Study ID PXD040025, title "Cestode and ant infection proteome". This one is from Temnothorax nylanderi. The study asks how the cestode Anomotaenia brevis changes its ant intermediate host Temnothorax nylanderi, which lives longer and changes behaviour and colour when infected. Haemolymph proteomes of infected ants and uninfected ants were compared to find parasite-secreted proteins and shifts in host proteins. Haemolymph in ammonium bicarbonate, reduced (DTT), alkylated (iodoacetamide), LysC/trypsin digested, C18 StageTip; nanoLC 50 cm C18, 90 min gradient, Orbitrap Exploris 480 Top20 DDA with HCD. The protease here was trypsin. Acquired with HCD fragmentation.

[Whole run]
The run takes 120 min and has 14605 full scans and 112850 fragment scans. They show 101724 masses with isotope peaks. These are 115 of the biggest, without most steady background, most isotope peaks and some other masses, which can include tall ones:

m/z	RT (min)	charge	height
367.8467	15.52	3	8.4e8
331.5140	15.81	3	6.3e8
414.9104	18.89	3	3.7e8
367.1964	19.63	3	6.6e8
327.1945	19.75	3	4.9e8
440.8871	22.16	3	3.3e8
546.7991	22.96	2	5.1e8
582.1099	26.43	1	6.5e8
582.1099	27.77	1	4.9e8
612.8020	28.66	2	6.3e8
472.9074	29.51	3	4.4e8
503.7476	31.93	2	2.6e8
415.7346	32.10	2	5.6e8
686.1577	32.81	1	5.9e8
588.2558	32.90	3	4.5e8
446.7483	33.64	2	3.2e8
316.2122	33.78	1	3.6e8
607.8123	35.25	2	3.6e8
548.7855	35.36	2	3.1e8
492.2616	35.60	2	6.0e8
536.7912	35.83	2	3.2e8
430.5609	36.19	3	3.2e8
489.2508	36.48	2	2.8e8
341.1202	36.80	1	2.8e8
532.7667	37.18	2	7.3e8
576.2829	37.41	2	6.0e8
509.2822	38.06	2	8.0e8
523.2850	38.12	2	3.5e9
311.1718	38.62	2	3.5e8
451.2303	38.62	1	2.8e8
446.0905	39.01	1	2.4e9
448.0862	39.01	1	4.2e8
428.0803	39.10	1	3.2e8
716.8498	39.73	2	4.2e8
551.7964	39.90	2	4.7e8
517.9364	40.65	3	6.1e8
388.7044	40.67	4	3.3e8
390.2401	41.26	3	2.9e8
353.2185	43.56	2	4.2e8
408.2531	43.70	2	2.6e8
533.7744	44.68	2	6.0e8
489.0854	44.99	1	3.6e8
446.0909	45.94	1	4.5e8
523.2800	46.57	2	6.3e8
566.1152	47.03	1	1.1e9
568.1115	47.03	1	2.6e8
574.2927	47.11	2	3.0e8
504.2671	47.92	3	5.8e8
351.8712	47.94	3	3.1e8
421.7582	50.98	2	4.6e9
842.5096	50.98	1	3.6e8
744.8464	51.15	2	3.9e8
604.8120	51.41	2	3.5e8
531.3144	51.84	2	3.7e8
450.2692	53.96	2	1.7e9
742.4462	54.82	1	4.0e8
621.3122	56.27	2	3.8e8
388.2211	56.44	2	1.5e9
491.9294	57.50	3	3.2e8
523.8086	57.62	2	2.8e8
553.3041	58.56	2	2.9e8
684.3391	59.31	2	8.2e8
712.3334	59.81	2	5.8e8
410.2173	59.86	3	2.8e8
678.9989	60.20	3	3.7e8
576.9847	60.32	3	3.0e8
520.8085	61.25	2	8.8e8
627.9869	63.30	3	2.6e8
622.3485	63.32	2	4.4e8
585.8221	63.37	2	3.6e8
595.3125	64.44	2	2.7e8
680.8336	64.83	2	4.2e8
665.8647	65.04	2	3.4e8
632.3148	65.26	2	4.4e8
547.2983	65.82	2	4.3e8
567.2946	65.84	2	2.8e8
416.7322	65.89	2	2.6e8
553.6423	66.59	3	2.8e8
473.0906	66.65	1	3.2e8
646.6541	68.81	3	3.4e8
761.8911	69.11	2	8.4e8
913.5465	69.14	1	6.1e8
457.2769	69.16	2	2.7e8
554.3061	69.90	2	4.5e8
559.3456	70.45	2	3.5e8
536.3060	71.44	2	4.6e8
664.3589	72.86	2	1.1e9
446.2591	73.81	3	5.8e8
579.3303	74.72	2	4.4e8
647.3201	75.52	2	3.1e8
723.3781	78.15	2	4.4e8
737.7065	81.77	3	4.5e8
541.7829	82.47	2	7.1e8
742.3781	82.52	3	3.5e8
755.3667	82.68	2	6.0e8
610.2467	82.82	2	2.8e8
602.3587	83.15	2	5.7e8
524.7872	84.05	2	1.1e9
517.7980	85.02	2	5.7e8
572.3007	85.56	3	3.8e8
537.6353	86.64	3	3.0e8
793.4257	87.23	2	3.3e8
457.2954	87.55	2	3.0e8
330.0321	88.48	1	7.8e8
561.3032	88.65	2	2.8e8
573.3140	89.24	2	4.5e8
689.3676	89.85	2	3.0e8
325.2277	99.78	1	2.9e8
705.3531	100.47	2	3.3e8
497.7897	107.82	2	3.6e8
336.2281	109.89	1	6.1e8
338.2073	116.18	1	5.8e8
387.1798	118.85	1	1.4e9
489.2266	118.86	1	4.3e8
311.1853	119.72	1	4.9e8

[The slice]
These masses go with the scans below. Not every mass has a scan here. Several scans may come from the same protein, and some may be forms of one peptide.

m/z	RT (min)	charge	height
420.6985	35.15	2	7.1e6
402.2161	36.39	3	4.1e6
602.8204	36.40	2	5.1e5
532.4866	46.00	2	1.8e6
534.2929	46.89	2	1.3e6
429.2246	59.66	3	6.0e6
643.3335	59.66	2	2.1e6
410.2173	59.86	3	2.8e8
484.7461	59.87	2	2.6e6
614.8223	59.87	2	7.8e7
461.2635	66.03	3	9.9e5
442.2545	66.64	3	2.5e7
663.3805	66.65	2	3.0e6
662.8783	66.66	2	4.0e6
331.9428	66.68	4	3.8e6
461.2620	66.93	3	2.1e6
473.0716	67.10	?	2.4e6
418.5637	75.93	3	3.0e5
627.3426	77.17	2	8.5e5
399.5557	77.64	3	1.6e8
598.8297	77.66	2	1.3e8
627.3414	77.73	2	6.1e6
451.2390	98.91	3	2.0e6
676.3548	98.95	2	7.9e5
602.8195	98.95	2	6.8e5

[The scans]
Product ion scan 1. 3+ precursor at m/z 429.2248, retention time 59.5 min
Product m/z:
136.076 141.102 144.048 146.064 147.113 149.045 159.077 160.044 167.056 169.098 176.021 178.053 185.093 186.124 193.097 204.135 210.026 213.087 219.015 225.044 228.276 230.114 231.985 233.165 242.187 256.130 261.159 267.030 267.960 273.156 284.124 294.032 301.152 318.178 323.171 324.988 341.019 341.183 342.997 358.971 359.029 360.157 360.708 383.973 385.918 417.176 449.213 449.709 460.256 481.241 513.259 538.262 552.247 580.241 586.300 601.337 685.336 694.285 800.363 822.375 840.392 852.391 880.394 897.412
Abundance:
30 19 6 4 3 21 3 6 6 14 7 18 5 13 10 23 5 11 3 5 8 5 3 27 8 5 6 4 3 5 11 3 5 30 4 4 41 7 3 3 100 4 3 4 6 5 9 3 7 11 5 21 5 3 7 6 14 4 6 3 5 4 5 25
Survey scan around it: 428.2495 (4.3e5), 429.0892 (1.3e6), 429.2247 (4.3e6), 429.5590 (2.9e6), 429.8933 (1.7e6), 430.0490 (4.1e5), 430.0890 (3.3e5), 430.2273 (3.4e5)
Matched peaks: no ion series assigned
Ranked matches: unknown

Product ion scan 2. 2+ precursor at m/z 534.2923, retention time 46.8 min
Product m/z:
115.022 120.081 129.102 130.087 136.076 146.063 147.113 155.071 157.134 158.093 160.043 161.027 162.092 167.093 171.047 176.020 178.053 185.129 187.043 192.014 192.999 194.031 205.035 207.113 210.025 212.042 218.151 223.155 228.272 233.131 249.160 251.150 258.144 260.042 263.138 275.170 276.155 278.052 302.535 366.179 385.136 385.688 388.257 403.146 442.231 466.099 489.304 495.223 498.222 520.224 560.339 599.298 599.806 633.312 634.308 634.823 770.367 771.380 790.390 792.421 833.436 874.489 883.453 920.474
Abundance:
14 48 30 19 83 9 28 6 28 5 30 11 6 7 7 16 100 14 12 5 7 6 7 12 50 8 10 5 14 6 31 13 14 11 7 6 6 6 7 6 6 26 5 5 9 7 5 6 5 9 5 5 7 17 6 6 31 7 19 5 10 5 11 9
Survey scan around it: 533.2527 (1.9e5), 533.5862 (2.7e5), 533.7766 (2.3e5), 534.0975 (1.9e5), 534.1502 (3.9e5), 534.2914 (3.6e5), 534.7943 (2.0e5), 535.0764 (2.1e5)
Matched peaks:
  147.113 y1
  276.155 y2
  520.224 y4
  633.312 y5
  770.367 y6
  385.688 y6^2
  883.453 y7
  442.231 y7^2
  185.129 b2
  792.421 b7
  129.102 y1-18
  130.087 y1-17
  258.144 y2-18
  157.134 a2
  366.179 internal HLD
  495.223 internal HLDE
Ranked matches:
- ALIHLDEEK (prob. 99%)

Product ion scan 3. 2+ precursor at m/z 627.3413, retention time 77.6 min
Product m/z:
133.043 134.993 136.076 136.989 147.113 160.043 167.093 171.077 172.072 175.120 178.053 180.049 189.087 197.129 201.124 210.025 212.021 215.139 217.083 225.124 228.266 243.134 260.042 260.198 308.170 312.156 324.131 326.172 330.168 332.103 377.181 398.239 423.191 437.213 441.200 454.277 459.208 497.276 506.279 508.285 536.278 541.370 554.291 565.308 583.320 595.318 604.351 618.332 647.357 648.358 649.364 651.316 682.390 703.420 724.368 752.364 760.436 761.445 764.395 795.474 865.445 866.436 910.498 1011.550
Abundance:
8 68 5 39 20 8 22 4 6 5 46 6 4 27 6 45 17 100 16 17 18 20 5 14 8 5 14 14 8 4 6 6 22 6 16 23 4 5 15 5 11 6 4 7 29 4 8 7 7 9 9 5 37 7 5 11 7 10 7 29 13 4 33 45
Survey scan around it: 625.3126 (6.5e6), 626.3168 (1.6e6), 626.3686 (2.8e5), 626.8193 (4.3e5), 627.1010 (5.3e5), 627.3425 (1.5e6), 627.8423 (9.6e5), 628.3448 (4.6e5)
Matched peaks:
  147.113 y1
  260.198 y2
  454.277 y3
  583.320 y4
  682.390 y5
  795.474 y6
  398.239 y6^2
  910.498 y7
  1011.550 y8
  506.279 y8^2
  243.134 b2
  459.208 b4
  554.291 b9^2
  565.308 y4-18
  497.276 y8-18^2
  225.124 b2-18
  326.172 b3-18
  441.200 b4-18
  215.139 a2
  618.332 parent-18^2
  189.087 internal TD-28
  217.083 internal TD
  308.170 internal H[+57.0215]L
  312.156 internal LTD-18
  324.131 internal EH[+57.0215]
  330.168 internal LTD
  437.213 internal EH[+57.0215]L
Ranked matches:
- ELTDLVEH[+57.0215]LK (prob. 75%)

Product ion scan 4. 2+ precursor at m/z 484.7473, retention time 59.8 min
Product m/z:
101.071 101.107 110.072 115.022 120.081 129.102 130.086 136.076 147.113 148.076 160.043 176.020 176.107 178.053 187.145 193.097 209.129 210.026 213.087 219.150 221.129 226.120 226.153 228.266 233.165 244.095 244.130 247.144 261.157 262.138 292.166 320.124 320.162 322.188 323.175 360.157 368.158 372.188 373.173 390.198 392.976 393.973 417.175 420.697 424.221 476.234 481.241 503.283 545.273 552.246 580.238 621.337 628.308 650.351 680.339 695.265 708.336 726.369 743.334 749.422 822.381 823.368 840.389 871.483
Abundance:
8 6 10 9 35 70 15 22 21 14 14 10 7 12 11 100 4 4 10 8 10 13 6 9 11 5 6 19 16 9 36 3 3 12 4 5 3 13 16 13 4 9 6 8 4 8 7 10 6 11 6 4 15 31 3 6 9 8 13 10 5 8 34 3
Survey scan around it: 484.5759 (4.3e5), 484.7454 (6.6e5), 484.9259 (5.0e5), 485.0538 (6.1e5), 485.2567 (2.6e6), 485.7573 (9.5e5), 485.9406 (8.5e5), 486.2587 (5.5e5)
Matched peaks:
  147.113 y1
  261.157 y2
  424.221 y3
  481.241 y4
  628.308 y5
  743.334 y6
  840.389 y7
  420.697 y7^2
  226.153 b2
  545.273 b5
  708.336 b6
  822.381 b7
  129.102 y1-18
  130.086 y1-17
  244.130 y2-17
  823.368 y7-17
  209.129 b2-17
  323.175 b3-18
  101.107 a1
  680.339 a6
  476.234 parent-17^2
  320.124 internal DFG
  360.157 internal PDF
  368.158 internal FGY
  417.175 internal PDFG
  580.238 internal PDFGY
  120.081 imm. F
  136.076 imm. Y
Ranked matches:
- KPDFGYNK (prob. 99%)

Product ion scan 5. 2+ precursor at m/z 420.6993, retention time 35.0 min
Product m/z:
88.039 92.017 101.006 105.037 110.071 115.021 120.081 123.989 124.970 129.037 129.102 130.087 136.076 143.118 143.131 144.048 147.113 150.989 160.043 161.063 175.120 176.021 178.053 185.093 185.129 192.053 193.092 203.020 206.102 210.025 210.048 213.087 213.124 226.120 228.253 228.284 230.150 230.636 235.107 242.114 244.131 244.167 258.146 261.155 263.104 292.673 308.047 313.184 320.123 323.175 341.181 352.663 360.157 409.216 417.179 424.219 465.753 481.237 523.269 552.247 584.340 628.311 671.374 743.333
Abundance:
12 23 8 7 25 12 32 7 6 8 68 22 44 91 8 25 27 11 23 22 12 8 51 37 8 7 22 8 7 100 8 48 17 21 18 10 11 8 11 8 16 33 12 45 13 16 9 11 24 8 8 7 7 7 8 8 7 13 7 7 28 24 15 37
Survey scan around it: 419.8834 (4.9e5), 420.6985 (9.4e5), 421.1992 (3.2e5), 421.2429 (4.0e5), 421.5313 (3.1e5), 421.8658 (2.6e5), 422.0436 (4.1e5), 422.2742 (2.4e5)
Compared with scan 4, this peptide measures about 128.10 Da lighter. Recurring here: scan 4's y1, y2, y3, y4, y5 and y6. Moved by the same mass: that scan's b5 to 417.179 (b4 here).
Matched peaks:
  147.113 y1
  261.155 y2
  424.219 y3
  481.237 y4
  628.311 y5
  743.333 y6
  213.087 b2
  360.157 b3
  417.179 b4
  129.102 y1-18
  130.087 y1-17
  244.131 y2-17
  185.093 a2
  320.123 internal DFG
  88.039 imm. D
  120.081 imm. F
  136.076 imm. Y
Ranked matches:
- PDFGYNK (prob. 99%)

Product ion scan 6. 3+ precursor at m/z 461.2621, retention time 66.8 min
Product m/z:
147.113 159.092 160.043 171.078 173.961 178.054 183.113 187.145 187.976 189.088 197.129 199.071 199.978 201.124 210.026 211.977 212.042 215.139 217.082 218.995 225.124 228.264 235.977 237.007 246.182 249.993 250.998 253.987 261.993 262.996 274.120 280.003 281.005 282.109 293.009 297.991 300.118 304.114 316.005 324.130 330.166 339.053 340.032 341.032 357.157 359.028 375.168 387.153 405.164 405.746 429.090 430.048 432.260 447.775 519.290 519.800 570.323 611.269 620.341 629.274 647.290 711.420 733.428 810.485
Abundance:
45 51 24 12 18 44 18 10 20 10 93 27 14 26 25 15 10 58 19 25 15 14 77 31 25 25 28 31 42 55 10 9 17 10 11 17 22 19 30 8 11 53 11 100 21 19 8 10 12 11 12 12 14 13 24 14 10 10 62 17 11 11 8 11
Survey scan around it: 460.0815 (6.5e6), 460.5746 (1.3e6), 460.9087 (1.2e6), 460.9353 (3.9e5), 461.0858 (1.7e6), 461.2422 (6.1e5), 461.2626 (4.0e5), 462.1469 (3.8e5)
Matched peaks:
  147.113 y1
  711.420 y5
  810.485 y6
  405.746 y6^2
  519.800 y8^2
  570.323 y9^2
  225.124 b2-18
  215.139 a2
Ranked matches:
- ELTDLVEH[+57.0215]LKK (prob. 30%)
- ELTDLVE[+57.0215]HLKK (prob. 5%)
Localization is not certain.

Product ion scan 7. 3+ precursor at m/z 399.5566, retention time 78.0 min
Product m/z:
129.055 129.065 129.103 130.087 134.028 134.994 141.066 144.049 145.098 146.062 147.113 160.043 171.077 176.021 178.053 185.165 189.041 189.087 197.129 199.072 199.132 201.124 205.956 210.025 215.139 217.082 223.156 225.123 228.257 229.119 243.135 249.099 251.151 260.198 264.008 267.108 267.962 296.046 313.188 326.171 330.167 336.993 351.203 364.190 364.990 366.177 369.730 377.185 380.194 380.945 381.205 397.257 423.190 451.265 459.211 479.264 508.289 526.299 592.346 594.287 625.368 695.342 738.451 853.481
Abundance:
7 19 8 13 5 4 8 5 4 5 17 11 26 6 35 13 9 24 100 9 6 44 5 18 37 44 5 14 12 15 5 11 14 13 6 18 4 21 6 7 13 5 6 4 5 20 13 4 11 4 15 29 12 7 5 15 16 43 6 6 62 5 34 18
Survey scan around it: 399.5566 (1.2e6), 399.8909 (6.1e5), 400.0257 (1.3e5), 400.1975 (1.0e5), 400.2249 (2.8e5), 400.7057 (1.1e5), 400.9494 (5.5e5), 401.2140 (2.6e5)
Matched peaks:
  147.113 y1
  260.198 y2
  397.257 y3
  199.132 y3^2
  526.299 y4
  625.368 y5
  313.188 y5^2
  738.451 y6
  369.730 y6^2
  853.481 y7
  243.135 b2
  459.211 b4
  129.103 y1-18
  130.087 y1-17
  508.289 y4-18
  225.123 b2-18
  326.171 b3-18
  215.139 a2
  330.167 internal LTD
  366.177 internal VEH
  380.194 internal EHL
  479.264 internal LVEH
Ranked matches:
- ELTDLVEHLK (prob. 99%)

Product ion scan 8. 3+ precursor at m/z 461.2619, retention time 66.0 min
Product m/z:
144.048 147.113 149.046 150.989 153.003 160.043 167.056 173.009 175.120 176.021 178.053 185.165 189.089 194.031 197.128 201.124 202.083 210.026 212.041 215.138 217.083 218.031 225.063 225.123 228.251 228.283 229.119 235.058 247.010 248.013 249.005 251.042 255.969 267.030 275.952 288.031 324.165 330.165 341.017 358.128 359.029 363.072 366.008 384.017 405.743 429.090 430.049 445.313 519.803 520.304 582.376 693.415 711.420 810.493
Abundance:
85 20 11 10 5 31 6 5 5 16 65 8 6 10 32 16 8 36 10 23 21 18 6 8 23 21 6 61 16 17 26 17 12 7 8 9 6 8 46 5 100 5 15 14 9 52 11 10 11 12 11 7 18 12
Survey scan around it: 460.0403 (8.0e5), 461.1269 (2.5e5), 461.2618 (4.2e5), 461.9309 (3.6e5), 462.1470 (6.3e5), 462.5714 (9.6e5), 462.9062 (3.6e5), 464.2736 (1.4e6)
Matched peaks:
  147.113 y1
  582.376 y4
  711.420 y5
  810.493 y6
  405.743 y6^2
  519.803 y8^2
  693.415 y5-18
  225.123 b2-18
  215.138 a2
  520.304 y8^2 iso1
Ranked matches:
- ELTDLVEH[+57.0215]LKK (prob. 20%)
- ELTDLVEHLK[+57.0215]K (prob. 20%)
Localization is not certain.

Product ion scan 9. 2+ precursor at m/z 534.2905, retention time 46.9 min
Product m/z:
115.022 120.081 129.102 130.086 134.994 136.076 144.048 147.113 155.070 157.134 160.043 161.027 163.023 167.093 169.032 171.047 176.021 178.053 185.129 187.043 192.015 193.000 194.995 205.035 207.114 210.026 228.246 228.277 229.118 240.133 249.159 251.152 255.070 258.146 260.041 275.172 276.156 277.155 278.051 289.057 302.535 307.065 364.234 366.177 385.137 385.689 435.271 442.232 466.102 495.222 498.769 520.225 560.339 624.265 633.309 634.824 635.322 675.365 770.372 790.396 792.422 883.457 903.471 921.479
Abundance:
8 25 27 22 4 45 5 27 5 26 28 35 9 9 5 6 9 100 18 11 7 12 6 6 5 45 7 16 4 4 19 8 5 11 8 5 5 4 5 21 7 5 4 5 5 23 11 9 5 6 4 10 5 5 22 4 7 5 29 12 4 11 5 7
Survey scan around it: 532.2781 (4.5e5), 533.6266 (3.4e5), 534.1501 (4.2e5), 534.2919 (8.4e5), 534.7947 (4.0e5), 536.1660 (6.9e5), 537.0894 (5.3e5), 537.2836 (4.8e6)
The same precursor as scan 2 and at about the same time. Recurring here: scan 2's y1, y2, y4, y5, y6, y6^2, y7 and y7^2.
Matched peaks:
  147.113 y1
  276.156 y2
  520.225 y4
  633.309 y5
  770.372 y6
  385.689 y6^2
  883.457 y7
  442.232 y7^2
  498.769 y8^2
  185.129 b2
  435.271 b4
  792.422 b7
  921.479 b8
  129.102 y1-18
  130.086 y1-17
  258.146 y2-18
  903.471 b8-18
  157.134 a2
  364.234 internal LIH
  366.177 internal HLD
  495.222 internal HLDE
Ranked matches:
- ALIHLDEEK (prob. 99%)

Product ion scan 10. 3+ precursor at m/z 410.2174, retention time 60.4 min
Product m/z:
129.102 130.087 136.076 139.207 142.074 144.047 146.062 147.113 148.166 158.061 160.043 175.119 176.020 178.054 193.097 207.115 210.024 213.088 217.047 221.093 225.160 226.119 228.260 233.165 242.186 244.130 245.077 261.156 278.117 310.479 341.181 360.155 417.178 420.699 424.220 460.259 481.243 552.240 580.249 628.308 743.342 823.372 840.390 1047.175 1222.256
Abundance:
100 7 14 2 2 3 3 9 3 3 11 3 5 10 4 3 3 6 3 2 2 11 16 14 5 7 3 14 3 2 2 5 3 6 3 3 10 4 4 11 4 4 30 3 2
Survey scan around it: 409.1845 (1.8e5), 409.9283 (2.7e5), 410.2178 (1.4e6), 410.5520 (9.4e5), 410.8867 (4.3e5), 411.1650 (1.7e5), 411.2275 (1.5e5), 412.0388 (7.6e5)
Against scan 4, the neutral mass is about 260.15 Da heavier. The two peak together, so the shorter may have broken off the longer in the ion source. Shared peaks include scan 4's y1, y3, y4, y5, y6, y7 and y7^2.
Matched peaks:
  147.113 y1
  424.220 y3
  481.243 y4
  628.308 y5
  743.342 y6
  840.390 y7
  420.699 y7^2
  261.156 b2
  129.102 y1-18
  130.087 y1-17
  244.130 y2-17
  823.372 y7-17
  233.165 a2
  341.181 internal KPD
  360.155 internal PDF
  417.178 internal PDFG
  136.076 imm. Y
Ranked matches:
- FLKPDFGYNK (prob. 99%)

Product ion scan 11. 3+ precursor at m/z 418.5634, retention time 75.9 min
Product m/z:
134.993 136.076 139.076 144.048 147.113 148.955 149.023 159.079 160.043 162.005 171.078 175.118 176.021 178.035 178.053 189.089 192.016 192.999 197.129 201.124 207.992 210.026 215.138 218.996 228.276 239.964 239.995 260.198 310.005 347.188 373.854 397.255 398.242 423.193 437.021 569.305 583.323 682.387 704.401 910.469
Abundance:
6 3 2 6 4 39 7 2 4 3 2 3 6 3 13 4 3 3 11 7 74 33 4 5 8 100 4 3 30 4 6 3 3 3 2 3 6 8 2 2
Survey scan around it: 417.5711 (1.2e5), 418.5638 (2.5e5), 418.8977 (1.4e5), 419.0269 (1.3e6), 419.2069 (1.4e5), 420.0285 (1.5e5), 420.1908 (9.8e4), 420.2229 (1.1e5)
Matched peaks:
  147.113 y1
  260.198 y2
  397.255 y3
  583.323 y4
  682.387 y5
  398.242 y6^2
  215.138 a2
Ranked matches:
- ELTDLVE[+57.0215]HLK (prob. 30%)
- ELTDLVEH[+57.0215]LK (prob. 10%)
Localization is not certain.

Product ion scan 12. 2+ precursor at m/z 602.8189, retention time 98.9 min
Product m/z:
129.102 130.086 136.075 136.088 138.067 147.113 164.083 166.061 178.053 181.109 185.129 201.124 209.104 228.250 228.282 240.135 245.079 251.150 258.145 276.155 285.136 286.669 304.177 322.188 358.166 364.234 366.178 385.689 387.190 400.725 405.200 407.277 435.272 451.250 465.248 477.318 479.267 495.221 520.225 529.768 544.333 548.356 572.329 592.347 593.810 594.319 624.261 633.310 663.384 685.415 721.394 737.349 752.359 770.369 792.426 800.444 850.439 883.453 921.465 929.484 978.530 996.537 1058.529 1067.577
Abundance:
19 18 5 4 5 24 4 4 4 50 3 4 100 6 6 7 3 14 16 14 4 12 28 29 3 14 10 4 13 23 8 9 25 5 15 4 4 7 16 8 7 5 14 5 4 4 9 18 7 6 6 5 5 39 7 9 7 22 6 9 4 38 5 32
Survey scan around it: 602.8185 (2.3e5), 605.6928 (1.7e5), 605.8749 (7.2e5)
Against scan 2, this peptide measures about 137.05 Da heavier. Recurring here: that scan's y1, y2, y4, y5, y6, y6^2 and y7. Shifted by that mass: scan 2's b2 to 322.188 (b3 here), b7 to 929.484 (b8 here).
Matched peaks:
  147.113 y1
  276.155 y2
  405.200 y3
  520.225 y4
  633.310 y5
  770.369 y6
  385.689 y6^2
  883.453 y7
  996.537 y8
  1067.577 y9
  209.104 b2
  322.188 b3
  435.272 b4
  572.329 b5
  286.669 b5^2
  685.415 b6
  800.444 b7
  400.725 b7^2
  929.484 b8
  465.248 b8^2
  1058.529 b9
  529.768 b9^2
  129.102 y1-18
  130.086 y1-17
  258.145 y2-18
  387.190 y3-18
  752.359 y6-18
  978.530 y8-18
  304.177 b3-18
  181.109 a2
  407.277 a4
  544.333 a5
  593.810 parent-18^2
  185.129 internal AL
  245.079 internal DE
  251.150 internal IH
  364.234 internal LIH
  366.178 internal HLD
  477.318 internal LIHL
  495.221 internal HLDE
Ranked matches:
- HALIHLDEEK (prob. 99%)

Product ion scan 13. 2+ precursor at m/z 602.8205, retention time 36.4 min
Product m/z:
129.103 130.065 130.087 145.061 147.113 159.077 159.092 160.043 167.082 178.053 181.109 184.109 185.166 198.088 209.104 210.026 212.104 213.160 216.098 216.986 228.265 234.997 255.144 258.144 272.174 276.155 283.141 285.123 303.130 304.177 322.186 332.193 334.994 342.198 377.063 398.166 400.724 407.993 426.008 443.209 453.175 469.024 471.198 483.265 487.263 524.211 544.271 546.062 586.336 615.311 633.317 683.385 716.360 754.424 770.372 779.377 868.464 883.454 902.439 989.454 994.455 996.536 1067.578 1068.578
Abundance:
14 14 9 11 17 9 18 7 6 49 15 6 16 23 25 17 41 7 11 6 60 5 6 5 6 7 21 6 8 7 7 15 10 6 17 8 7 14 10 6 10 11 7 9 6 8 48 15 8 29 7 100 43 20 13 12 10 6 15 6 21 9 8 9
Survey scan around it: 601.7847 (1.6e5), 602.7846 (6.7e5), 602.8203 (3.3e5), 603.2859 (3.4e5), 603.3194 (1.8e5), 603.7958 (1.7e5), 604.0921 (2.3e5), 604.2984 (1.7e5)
The same precursor as scan 12, but 63 min earlier. Recurring here: that scan's b7^2, y1, y2, y5, y6, y7, y8 and y9.
Matched peaks:
  147.113 y1
  276.155 y2
  633.317 y5
  770.372 y6
  883.454 y7
  996.536 y8
  1067.578 y9
  209.104 b2
  322.186 b3
  400.724 b7^2
  129.103 y1-18
  130.087 y1-17
  258.144 y2-18
  615.311 y5-18
  304.177 b3-18
  181.109 a2
  1068.578 y9 iso1
Ranked matches:
- HALIHLDEEK (prob. 99%)

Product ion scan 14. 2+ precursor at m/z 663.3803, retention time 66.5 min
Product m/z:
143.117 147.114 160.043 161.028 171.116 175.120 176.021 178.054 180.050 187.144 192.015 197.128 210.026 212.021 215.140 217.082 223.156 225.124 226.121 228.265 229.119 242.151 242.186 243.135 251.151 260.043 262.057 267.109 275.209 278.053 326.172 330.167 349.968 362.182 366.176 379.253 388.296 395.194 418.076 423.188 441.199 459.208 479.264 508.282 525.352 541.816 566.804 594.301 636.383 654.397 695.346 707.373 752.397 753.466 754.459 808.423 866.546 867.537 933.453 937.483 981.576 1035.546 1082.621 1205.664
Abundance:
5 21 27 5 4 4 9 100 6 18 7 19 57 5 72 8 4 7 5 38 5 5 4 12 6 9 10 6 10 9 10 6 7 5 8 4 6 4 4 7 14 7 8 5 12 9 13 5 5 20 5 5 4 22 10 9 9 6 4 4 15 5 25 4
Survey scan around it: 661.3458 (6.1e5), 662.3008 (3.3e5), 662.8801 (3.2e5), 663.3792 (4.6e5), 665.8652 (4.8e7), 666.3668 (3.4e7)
Matched peaks:
  147.114 y1
  275.209 y2
  388.296 y3
  525.352 y4
  654.397 y5
  753.466 y6
  866.546 y7
  981.576 y8
  1082.621 y9
  541.816 y9^2
  243.135 b2
  459.208 b4
  636.383 y5-18
  225.124 b2-18
  326.172 b3-18
  441.199 b4-18
  215.140 a2
  330.167 internal LTD
  366.176 internal VEH
  479.264 internal LVEH
Ranked matches:
- ELTDLVEHLKK with an M+1 precursor (prob. 99%)

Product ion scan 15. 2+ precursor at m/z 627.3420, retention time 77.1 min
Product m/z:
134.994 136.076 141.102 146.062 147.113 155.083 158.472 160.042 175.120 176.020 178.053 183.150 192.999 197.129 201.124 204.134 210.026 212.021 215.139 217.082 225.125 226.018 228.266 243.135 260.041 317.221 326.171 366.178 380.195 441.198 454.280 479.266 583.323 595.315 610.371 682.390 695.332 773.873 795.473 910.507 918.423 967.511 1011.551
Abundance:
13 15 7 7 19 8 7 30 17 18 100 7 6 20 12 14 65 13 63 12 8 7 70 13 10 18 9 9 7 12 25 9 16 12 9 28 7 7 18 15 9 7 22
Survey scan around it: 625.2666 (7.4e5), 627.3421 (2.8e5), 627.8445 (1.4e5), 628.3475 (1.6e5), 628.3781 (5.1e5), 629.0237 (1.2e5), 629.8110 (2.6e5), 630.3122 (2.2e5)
Matched peaks:
  147.113 y1
  454.280 y3
  583.323 y4
  682.390 y5
  795.473 y6
  910.507 y7
  1011.551 y8
  243.135 b2
  225.125 b2-18
  326.171 b3-18
  441.198 b4-18
  215.139 a2
Ranked matches:
- ELTDLVEH[+57.0215]LK (prob. 35%)
- ELTDLVEHLK[+57.0215] (prob. 20%)
Localization is not certain.

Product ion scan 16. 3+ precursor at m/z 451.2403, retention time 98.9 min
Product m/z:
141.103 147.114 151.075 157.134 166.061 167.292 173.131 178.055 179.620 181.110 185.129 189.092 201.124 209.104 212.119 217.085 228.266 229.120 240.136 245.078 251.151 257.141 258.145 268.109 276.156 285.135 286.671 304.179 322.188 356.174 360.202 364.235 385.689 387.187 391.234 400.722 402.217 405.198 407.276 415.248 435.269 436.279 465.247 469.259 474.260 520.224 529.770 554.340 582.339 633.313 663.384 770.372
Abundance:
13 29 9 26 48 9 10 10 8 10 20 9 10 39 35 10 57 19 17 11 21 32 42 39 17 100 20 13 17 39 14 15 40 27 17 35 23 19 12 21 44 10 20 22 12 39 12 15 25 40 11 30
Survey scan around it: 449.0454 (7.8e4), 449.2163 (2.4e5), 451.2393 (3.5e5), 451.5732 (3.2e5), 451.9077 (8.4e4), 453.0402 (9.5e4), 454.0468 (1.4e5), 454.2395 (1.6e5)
Against scan 13, this peptide measures about 147.07 Da heavier. Shared peaks include scan 13's y1, y2, y5 and y6. Moved by the same mass, divided by the ion's charge: that scan's b2 to 356.174 (b3 here), b3 to 469.259 (b4 here), b7^2 to 474.260 (b8^2 here).
Matched peaks:
  147.114 y1
  276.156 y2
  405.198 y3
  520.224 y4
  633.313 y5
  770.372 y6
  385.689 y6^2
  402.217 y10^3
  285.135 b2
  356.174 b3
  469.259 b4
  582.339 b5
  360.202 b6^2
  474.260 b8^2
  258.145 y2-18
  387.187 y3-18
  529.770 b9-18^2
  257.141 a2
  157.134 internal AL-28
  181.110 internal HA-28
  185.129 internal AL
  201.124 internal LD-28
  209.104 internal HA
  217.085 internal DE-28
  229.120 internal LD
  245.078 internal DE
  251.151 internal IH
  322.188 internal HAL
  364.235 internal LIH
Ranked matches:
- FHALIHLDEEK (prob. 99%)

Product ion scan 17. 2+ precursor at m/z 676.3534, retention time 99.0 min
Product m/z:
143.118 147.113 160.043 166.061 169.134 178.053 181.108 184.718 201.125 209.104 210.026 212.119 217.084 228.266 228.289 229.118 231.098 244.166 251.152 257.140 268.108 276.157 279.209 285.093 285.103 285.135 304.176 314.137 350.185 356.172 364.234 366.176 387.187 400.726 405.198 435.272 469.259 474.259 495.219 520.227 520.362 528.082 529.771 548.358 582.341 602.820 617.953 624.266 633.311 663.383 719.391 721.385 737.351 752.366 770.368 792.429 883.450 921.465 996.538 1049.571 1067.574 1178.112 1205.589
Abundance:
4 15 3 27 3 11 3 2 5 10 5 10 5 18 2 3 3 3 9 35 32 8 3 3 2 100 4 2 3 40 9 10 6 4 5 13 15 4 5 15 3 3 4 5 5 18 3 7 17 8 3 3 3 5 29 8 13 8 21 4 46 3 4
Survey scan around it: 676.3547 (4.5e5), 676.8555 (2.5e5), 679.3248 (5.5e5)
Same neutral mass as scan 16, at another charge and at about the same time. The peaks in common include that scan's b5, b8^2, y1, y2, y3, y4, y5 and y6.
Matched peaks:
  147.113 y1
  276.157 y2
  405.198 y3
  520.227 y4
  633.311 y5
  770.368 y6
  883.450 y7
  996.538 y8
  1067.574 y9
  602.820 y10^2
  285.135 b2
  356.172 b3
  469.259 b4
  582.341 b5
  474.259 b8^2
  1205.589 b10
  387.187 y3-18
  1049.571 y9-18
  529.771 b9-18^2
  257.140 a2
  181.108 internal HA-28
  201.125 internal LD-28
  209.104 internal HA
  229.118 internal LD
  251.152 internal IH
  364.234 internal LIH
  366.176 internal HLD
  435.272 internal HALI
  495.219 internal HLDE
Ranked matches:
- FHALIHLDEEK (prob. 99%)

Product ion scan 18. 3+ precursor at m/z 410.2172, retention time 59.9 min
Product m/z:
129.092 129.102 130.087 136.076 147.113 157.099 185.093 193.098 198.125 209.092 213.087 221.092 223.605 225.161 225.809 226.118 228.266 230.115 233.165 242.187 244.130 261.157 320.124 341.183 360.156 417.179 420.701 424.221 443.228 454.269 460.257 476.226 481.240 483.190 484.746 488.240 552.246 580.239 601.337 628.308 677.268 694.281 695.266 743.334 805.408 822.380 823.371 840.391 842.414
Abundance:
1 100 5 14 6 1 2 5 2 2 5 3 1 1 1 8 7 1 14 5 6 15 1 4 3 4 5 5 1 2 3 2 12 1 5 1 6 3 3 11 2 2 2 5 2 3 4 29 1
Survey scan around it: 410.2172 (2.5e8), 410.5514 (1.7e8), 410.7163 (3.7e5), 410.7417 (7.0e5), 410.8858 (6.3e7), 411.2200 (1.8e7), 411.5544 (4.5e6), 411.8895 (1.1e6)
The same precursor as scan 10. The peaks in common include scan 10's b2, y1, y3, y4, y5, y6, y7 and y7^2.
Matched peaks:
  147.113 y1
  424.221 y3
  481.240 y4
  628.308 y5
  743.334 y6
  840.391 y7
  420.701 y7^2
  261.157 b2
  601.337 b5
  805.408 b7
  484.746 b8^2
  129.102 y1-18
  130.087 y1-17
  244.130 y2-17
  822.380 y7-18
  823.371 y7-17
  476.226 b8-17^2
  233.165 a2
  185.093 internal PD-28
  193.098 internal GY-28
  213.087 internal PD
  221.092 internal GY
  242.187 internal LK
  320.124 internal DFG
  341.183 internal KPD
  360.156 internal PDF
  417.179 internal PDFG
  454.269 internal LKPD
  483.190 internal DFGY
  580.239 internal PDFGY
  694.281 internal PDFGYN
  136.076 imm. Y
Ranked matches:
- FLKPDFGYNK (prob. 99%)

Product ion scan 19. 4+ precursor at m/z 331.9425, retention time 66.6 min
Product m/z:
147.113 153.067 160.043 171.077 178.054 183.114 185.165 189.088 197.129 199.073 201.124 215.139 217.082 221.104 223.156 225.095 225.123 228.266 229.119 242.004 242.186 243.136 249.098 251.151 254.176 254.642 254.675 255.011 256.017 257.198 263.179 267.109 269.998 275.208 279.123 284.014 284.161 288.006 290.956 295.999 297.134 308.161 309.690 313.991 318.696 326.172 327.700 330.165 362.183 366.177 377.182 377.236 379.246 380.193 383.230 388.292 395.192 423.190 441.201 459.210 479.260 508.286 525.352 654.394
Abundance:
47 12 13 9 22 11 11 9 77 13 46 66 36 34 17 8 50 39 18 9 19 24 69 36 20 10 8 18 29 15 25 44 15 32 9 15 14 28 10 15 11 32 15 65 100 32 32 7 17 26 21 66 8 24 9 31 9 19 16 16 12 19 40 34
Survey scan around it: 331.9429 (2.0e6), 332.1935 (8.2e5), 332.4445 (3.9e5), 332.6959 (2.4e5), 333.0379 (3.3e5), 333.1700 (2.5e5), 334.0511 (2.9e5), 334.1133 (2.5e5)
Compared with scan 7, the neutral mass is about 128.09 Da heavier. Shared peaks include that scan's b2, b4 and y1. Moved by the same mass, divided by the ion's charge: scan 7's y2 to 388.292 (y3 here), y3 to 525.352 (y4 here), y3^2 to 263.179 (y4^2 here), y4 to 654.394 (y5 here), y5^2 to 377.236 (y6^2 here).
Matched peaks:
  147.113 y1
  275.208 y2
  388.292 y3
  525.352 y4
  263.179 y4^2
  654.394 y5
  327.700 y5^2
  377.236 y6^2
  243.136 b2
  459.210 b4
  257.198 y2-18
  318.696 y5-18^2
  225.123 b2-18
  326.172 b3-18
  441.201 b4-18
  215.139 a2
  330.165 internal LTD
  362.183 internal EHL-18
  366.177 internal VEH
  379.246 internal HLK
  380.193 internal EHL
  479.260 internal LVEH
  508.286 internal EHLK
Ranked matches:
- ELTDLVEHLKK (prob. 99%)

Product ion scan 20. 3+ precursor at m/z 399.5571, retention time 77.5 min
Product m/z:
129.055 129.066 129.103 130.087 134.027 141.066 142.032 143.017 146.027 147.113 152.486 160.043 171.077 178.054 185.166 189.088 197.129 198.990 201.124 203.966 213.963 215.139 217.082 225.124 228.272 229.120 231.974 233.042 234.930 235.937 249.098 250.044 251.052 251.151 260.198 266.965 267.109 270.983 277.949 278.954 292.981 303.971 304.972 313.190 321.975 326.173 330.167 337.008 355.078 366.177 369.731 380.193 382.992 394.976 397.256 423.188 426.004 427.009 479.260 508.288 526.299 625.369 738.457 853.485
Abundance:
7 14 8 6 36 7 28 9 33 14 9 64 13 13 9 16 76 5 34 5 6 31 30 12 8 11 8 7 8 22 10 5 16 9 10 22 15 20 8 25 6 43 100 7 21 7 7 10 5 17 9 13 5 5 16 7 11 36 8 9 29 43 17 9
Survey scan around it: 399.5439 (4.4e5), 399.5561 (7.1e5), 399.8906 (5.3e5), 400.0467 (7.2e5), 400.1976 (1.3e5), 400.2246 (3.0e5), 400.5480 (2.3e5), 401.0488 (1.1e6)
Same precursor as scan 7. The peaks in common include scan 7's y2, y3, y4, y5, y5^2, y6, y6^2 and y7.
Matched peaks:
  147.113 y1
  260.198 y2
  397.256 y3
  526.299 y4
  625.369 y5
  313.190 y5^2
  738.457 y6
  369.731 y6^2
  853.485 y7
  129.103 y1-18
  130.087 y1-17
  508.288 y4-18
  225.124 b2-18
  326.173 b3-18
  215.139 a2
Ranked matches:
- ELTDLVEHLK (prob. 99%)

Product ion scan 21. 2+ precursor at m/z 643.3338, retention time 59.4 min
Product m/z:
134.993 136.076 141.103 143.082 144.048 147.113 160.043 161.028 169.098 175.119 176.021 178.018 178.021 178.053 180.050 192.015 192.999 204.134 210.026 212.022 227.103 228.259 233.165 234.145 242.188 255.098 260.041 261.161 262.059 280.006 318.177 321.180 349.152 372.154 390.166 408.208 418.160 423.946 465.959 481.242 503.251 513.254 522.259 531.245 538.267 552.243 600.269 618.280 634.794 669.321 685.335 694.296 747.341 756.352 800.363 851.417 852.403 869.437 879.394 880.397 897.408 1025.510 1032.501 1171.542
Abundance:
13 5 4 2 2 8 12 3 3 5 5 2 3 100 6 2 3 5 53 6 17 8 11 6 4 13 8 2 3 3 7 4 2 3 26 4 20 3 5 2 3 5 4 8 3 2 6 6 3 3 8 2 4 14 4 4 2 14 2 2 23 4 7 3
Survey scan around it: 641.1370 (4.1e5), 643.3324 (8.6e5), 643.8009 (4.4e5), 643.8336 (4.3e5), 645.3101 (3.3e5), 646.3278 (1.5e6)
Matched peaks: no ion series assigned
Ranked matches: no peptide assigned

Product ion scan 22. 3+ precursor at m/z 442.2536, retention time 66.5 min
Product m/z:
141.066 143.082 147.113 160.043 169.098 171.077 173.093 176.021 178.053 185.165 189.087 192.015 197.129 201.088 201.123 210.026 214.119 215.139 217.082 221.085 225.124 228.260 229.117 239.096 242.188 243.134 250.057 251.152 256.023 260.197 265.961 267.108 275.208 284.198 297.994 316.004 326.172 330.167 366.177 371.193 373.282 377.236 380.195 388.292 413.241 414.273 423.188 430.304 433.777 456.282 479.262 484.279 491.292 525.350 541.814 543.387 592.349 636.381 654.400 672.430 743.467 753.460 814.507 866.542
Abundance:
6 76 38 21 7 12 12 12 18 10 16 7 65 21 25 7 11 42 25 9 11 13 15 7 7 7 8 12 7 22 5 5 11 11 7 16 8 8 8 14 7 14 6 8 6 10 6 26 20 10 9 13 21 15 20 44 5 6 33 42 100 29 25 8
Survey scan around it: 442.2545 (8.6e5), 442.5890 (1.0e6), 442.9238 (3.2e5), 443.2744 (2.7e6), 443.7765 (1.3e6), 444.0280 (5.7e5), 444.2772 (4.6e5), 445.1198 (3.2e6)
The same neutral mass as scan 19, in a different charge state and at about the same time. Recurring here: scan 19's b2, y1, y2, y3, y4, y5 and y6^2.
Matched peaks:
  147.113 y1
  275.208 y2
  388.292 y3
  525.350 y4
  654.400 y5
  753.460 y6
  377.236 y6^2
  866.542 y7
  433.777 y7^2
  491.292 y8^2
  541.814 y9^2
  243.134 b2
  636.381 y5-18
  225.124 b2-18
  326.172 b3-18
  215.139 a2
  330.167 internal LTD
  366.177 internal VEH
  380.195 internal EHL
  479.262 internal LVEH
Ranked matches:
- ELTDLVEHLKK (prob. 99%)

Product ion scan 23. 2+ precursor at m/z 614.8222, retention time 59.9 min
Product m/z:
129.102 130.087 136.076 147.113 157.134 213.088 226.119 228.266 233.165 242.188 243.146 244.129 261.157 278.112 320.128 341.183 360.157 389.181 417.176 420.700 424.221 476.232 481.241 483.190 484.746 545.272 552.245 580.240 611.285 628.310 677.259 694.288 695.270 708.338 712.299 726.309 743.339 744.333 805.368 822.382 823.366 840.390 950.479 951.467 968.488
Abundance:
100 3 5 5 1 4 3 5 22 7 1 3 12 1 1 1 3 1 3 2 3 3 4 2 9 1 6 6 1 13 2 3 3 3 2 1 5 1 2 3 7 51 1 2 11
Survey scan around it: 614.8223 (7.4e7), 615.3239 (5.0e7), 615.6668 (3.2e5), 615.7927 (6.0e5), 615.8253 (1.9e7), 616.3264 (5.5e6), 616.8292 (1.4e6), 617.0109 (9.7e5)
The same neutral mass as scan 18, in a different charge state and at about the same time. The peaks in common include scan 18's b8^2, y1, y3, y4, y5, y6, y7 and y7^2.
Matched peaks:
  147.113 y1
  424.221 y3
  481.241 y4
  628.310 y5
  743.339 y6
  840.390 y7
  420.700 y7^2
  261.157 b2
  968.488 b8
  484.746 b8^2
  129.102 y1-18
  130.087 y1-17
  244.129 y2-17
  611.285 y5-17
  726.309 y6-17
  822.382 y7-18
  823.366 y7-17
  243.146 b2-18
  950.479 b8-18
  951.467 b8-17
  476.232 b8-17^2
  233.165 a2
  213.088 internal PD
  242.188 internal LK
  278.112 internal YN
  341.183 internal KPD
  360.157 internal PDF
  417.176 internal PDFG
  483.190 internal DFGY
  580.240 internal PDFGY
  694.288 internal PDFGYN
  136.076 imm. Y
Ranked matches:
- FLKPDFGYNK (prob. 99%)

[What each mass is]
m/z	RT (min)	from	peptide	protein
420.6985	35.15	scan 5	PDFGYNK	Apolipophorins (A0A4S2KSG0)
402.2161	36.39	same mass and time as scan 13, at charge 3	HALIHLDEEK	Apolipophorins (A0A4S2KSG0)
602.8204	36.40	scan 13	HALIHLDEEK	Apolipophorins (A0A4S2KSG0)
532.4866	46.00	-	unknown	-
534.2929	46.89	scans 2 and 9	ALIHLDEEK	Apolipophorins (A0A4S2KSG0)
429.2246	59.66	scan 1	unknown	-
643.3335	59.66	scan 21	unknown	-
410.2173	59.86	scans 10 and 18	FLKPDFGYNK	Apolipophorins (A0A4S2KSG0)
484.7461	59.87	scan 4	KPDFGYNK	Apolipophorins (A0A4S2KSG0)
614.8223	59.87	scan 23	FLKPDFGYNK	Apolipophorins (A0A4S2KSG0)
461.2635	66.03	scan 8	ELTDLVEH[+57.0215]LKK (only a guess)	Apolipophorins (A0A4S2KSG0), if the peptide is right
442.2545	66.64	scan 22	ELTDLVEHLKK	Apolipophorins (A0A4S2KSG0)
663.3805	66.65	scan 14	ELTDLVEHLKK with an M+1 precursor	Apolipophorins (A0A4S2KSG0)
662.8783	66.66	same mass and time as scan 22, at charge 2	ELTDLVEHLKK	Apolipophorins (A0A4S2KSG0)
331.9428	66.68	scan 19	ELTDLVEHLKK	Apolipophorins (A0A4S2KSG0)
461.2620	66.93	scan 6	ELTDLVEH[+57.0215]LKK (only a guess)	Apolipophorins (A0A4S2KSG0), if the peptide is right
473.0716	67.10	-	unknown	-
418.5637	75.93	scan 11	ELTDLVE[+57.0215]HLK (only a guess)	Apolipophorins (A0A4S2KSG0), if the peptide is right
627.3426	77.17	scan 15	ELTDLVEH[+57.0215]LK (only a guess)	Apolipophorins (A0A4S2KSG0), if the peptide is right
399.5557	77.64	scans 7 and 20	ELTDLVEHLK	Apolipophorins (A0A4S2KSG0)
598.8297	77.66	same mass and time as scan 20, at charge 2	ELTDLVEHLK	Apolipophorins (A0A4S2KSG0)
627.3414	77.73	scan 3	ELTDLVEH[+57.0215]LK (uncertain)	Apolipophorins (A0A4S2KSG0), if the peptide is right
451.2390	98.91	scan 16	FHALIHLDEEK	Apolipophorins (A0A4S2KSG0)
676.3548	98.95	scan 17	FHALIHLDEEK	Apolipophorins (A0A4S2KSG0)
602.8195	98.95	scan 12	HALIHLDEEK	Apolipophorins (A0A4S2KSG0)

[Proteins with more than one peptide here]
- Scans 2, 4, 5, 7, 9, 10, 12, 13, 14, 16, 17, 18, 19, 20, 22 and 23: 8 peptides of Apolipophorins (DBV15_00558, A0A4S2KSG0, Temnothorax longispinosus). These scans cover residues 2475-2495 and 2528-2538 of its 3437 residues. Scans 3, 6, 8, 11 and 15 may belong here too.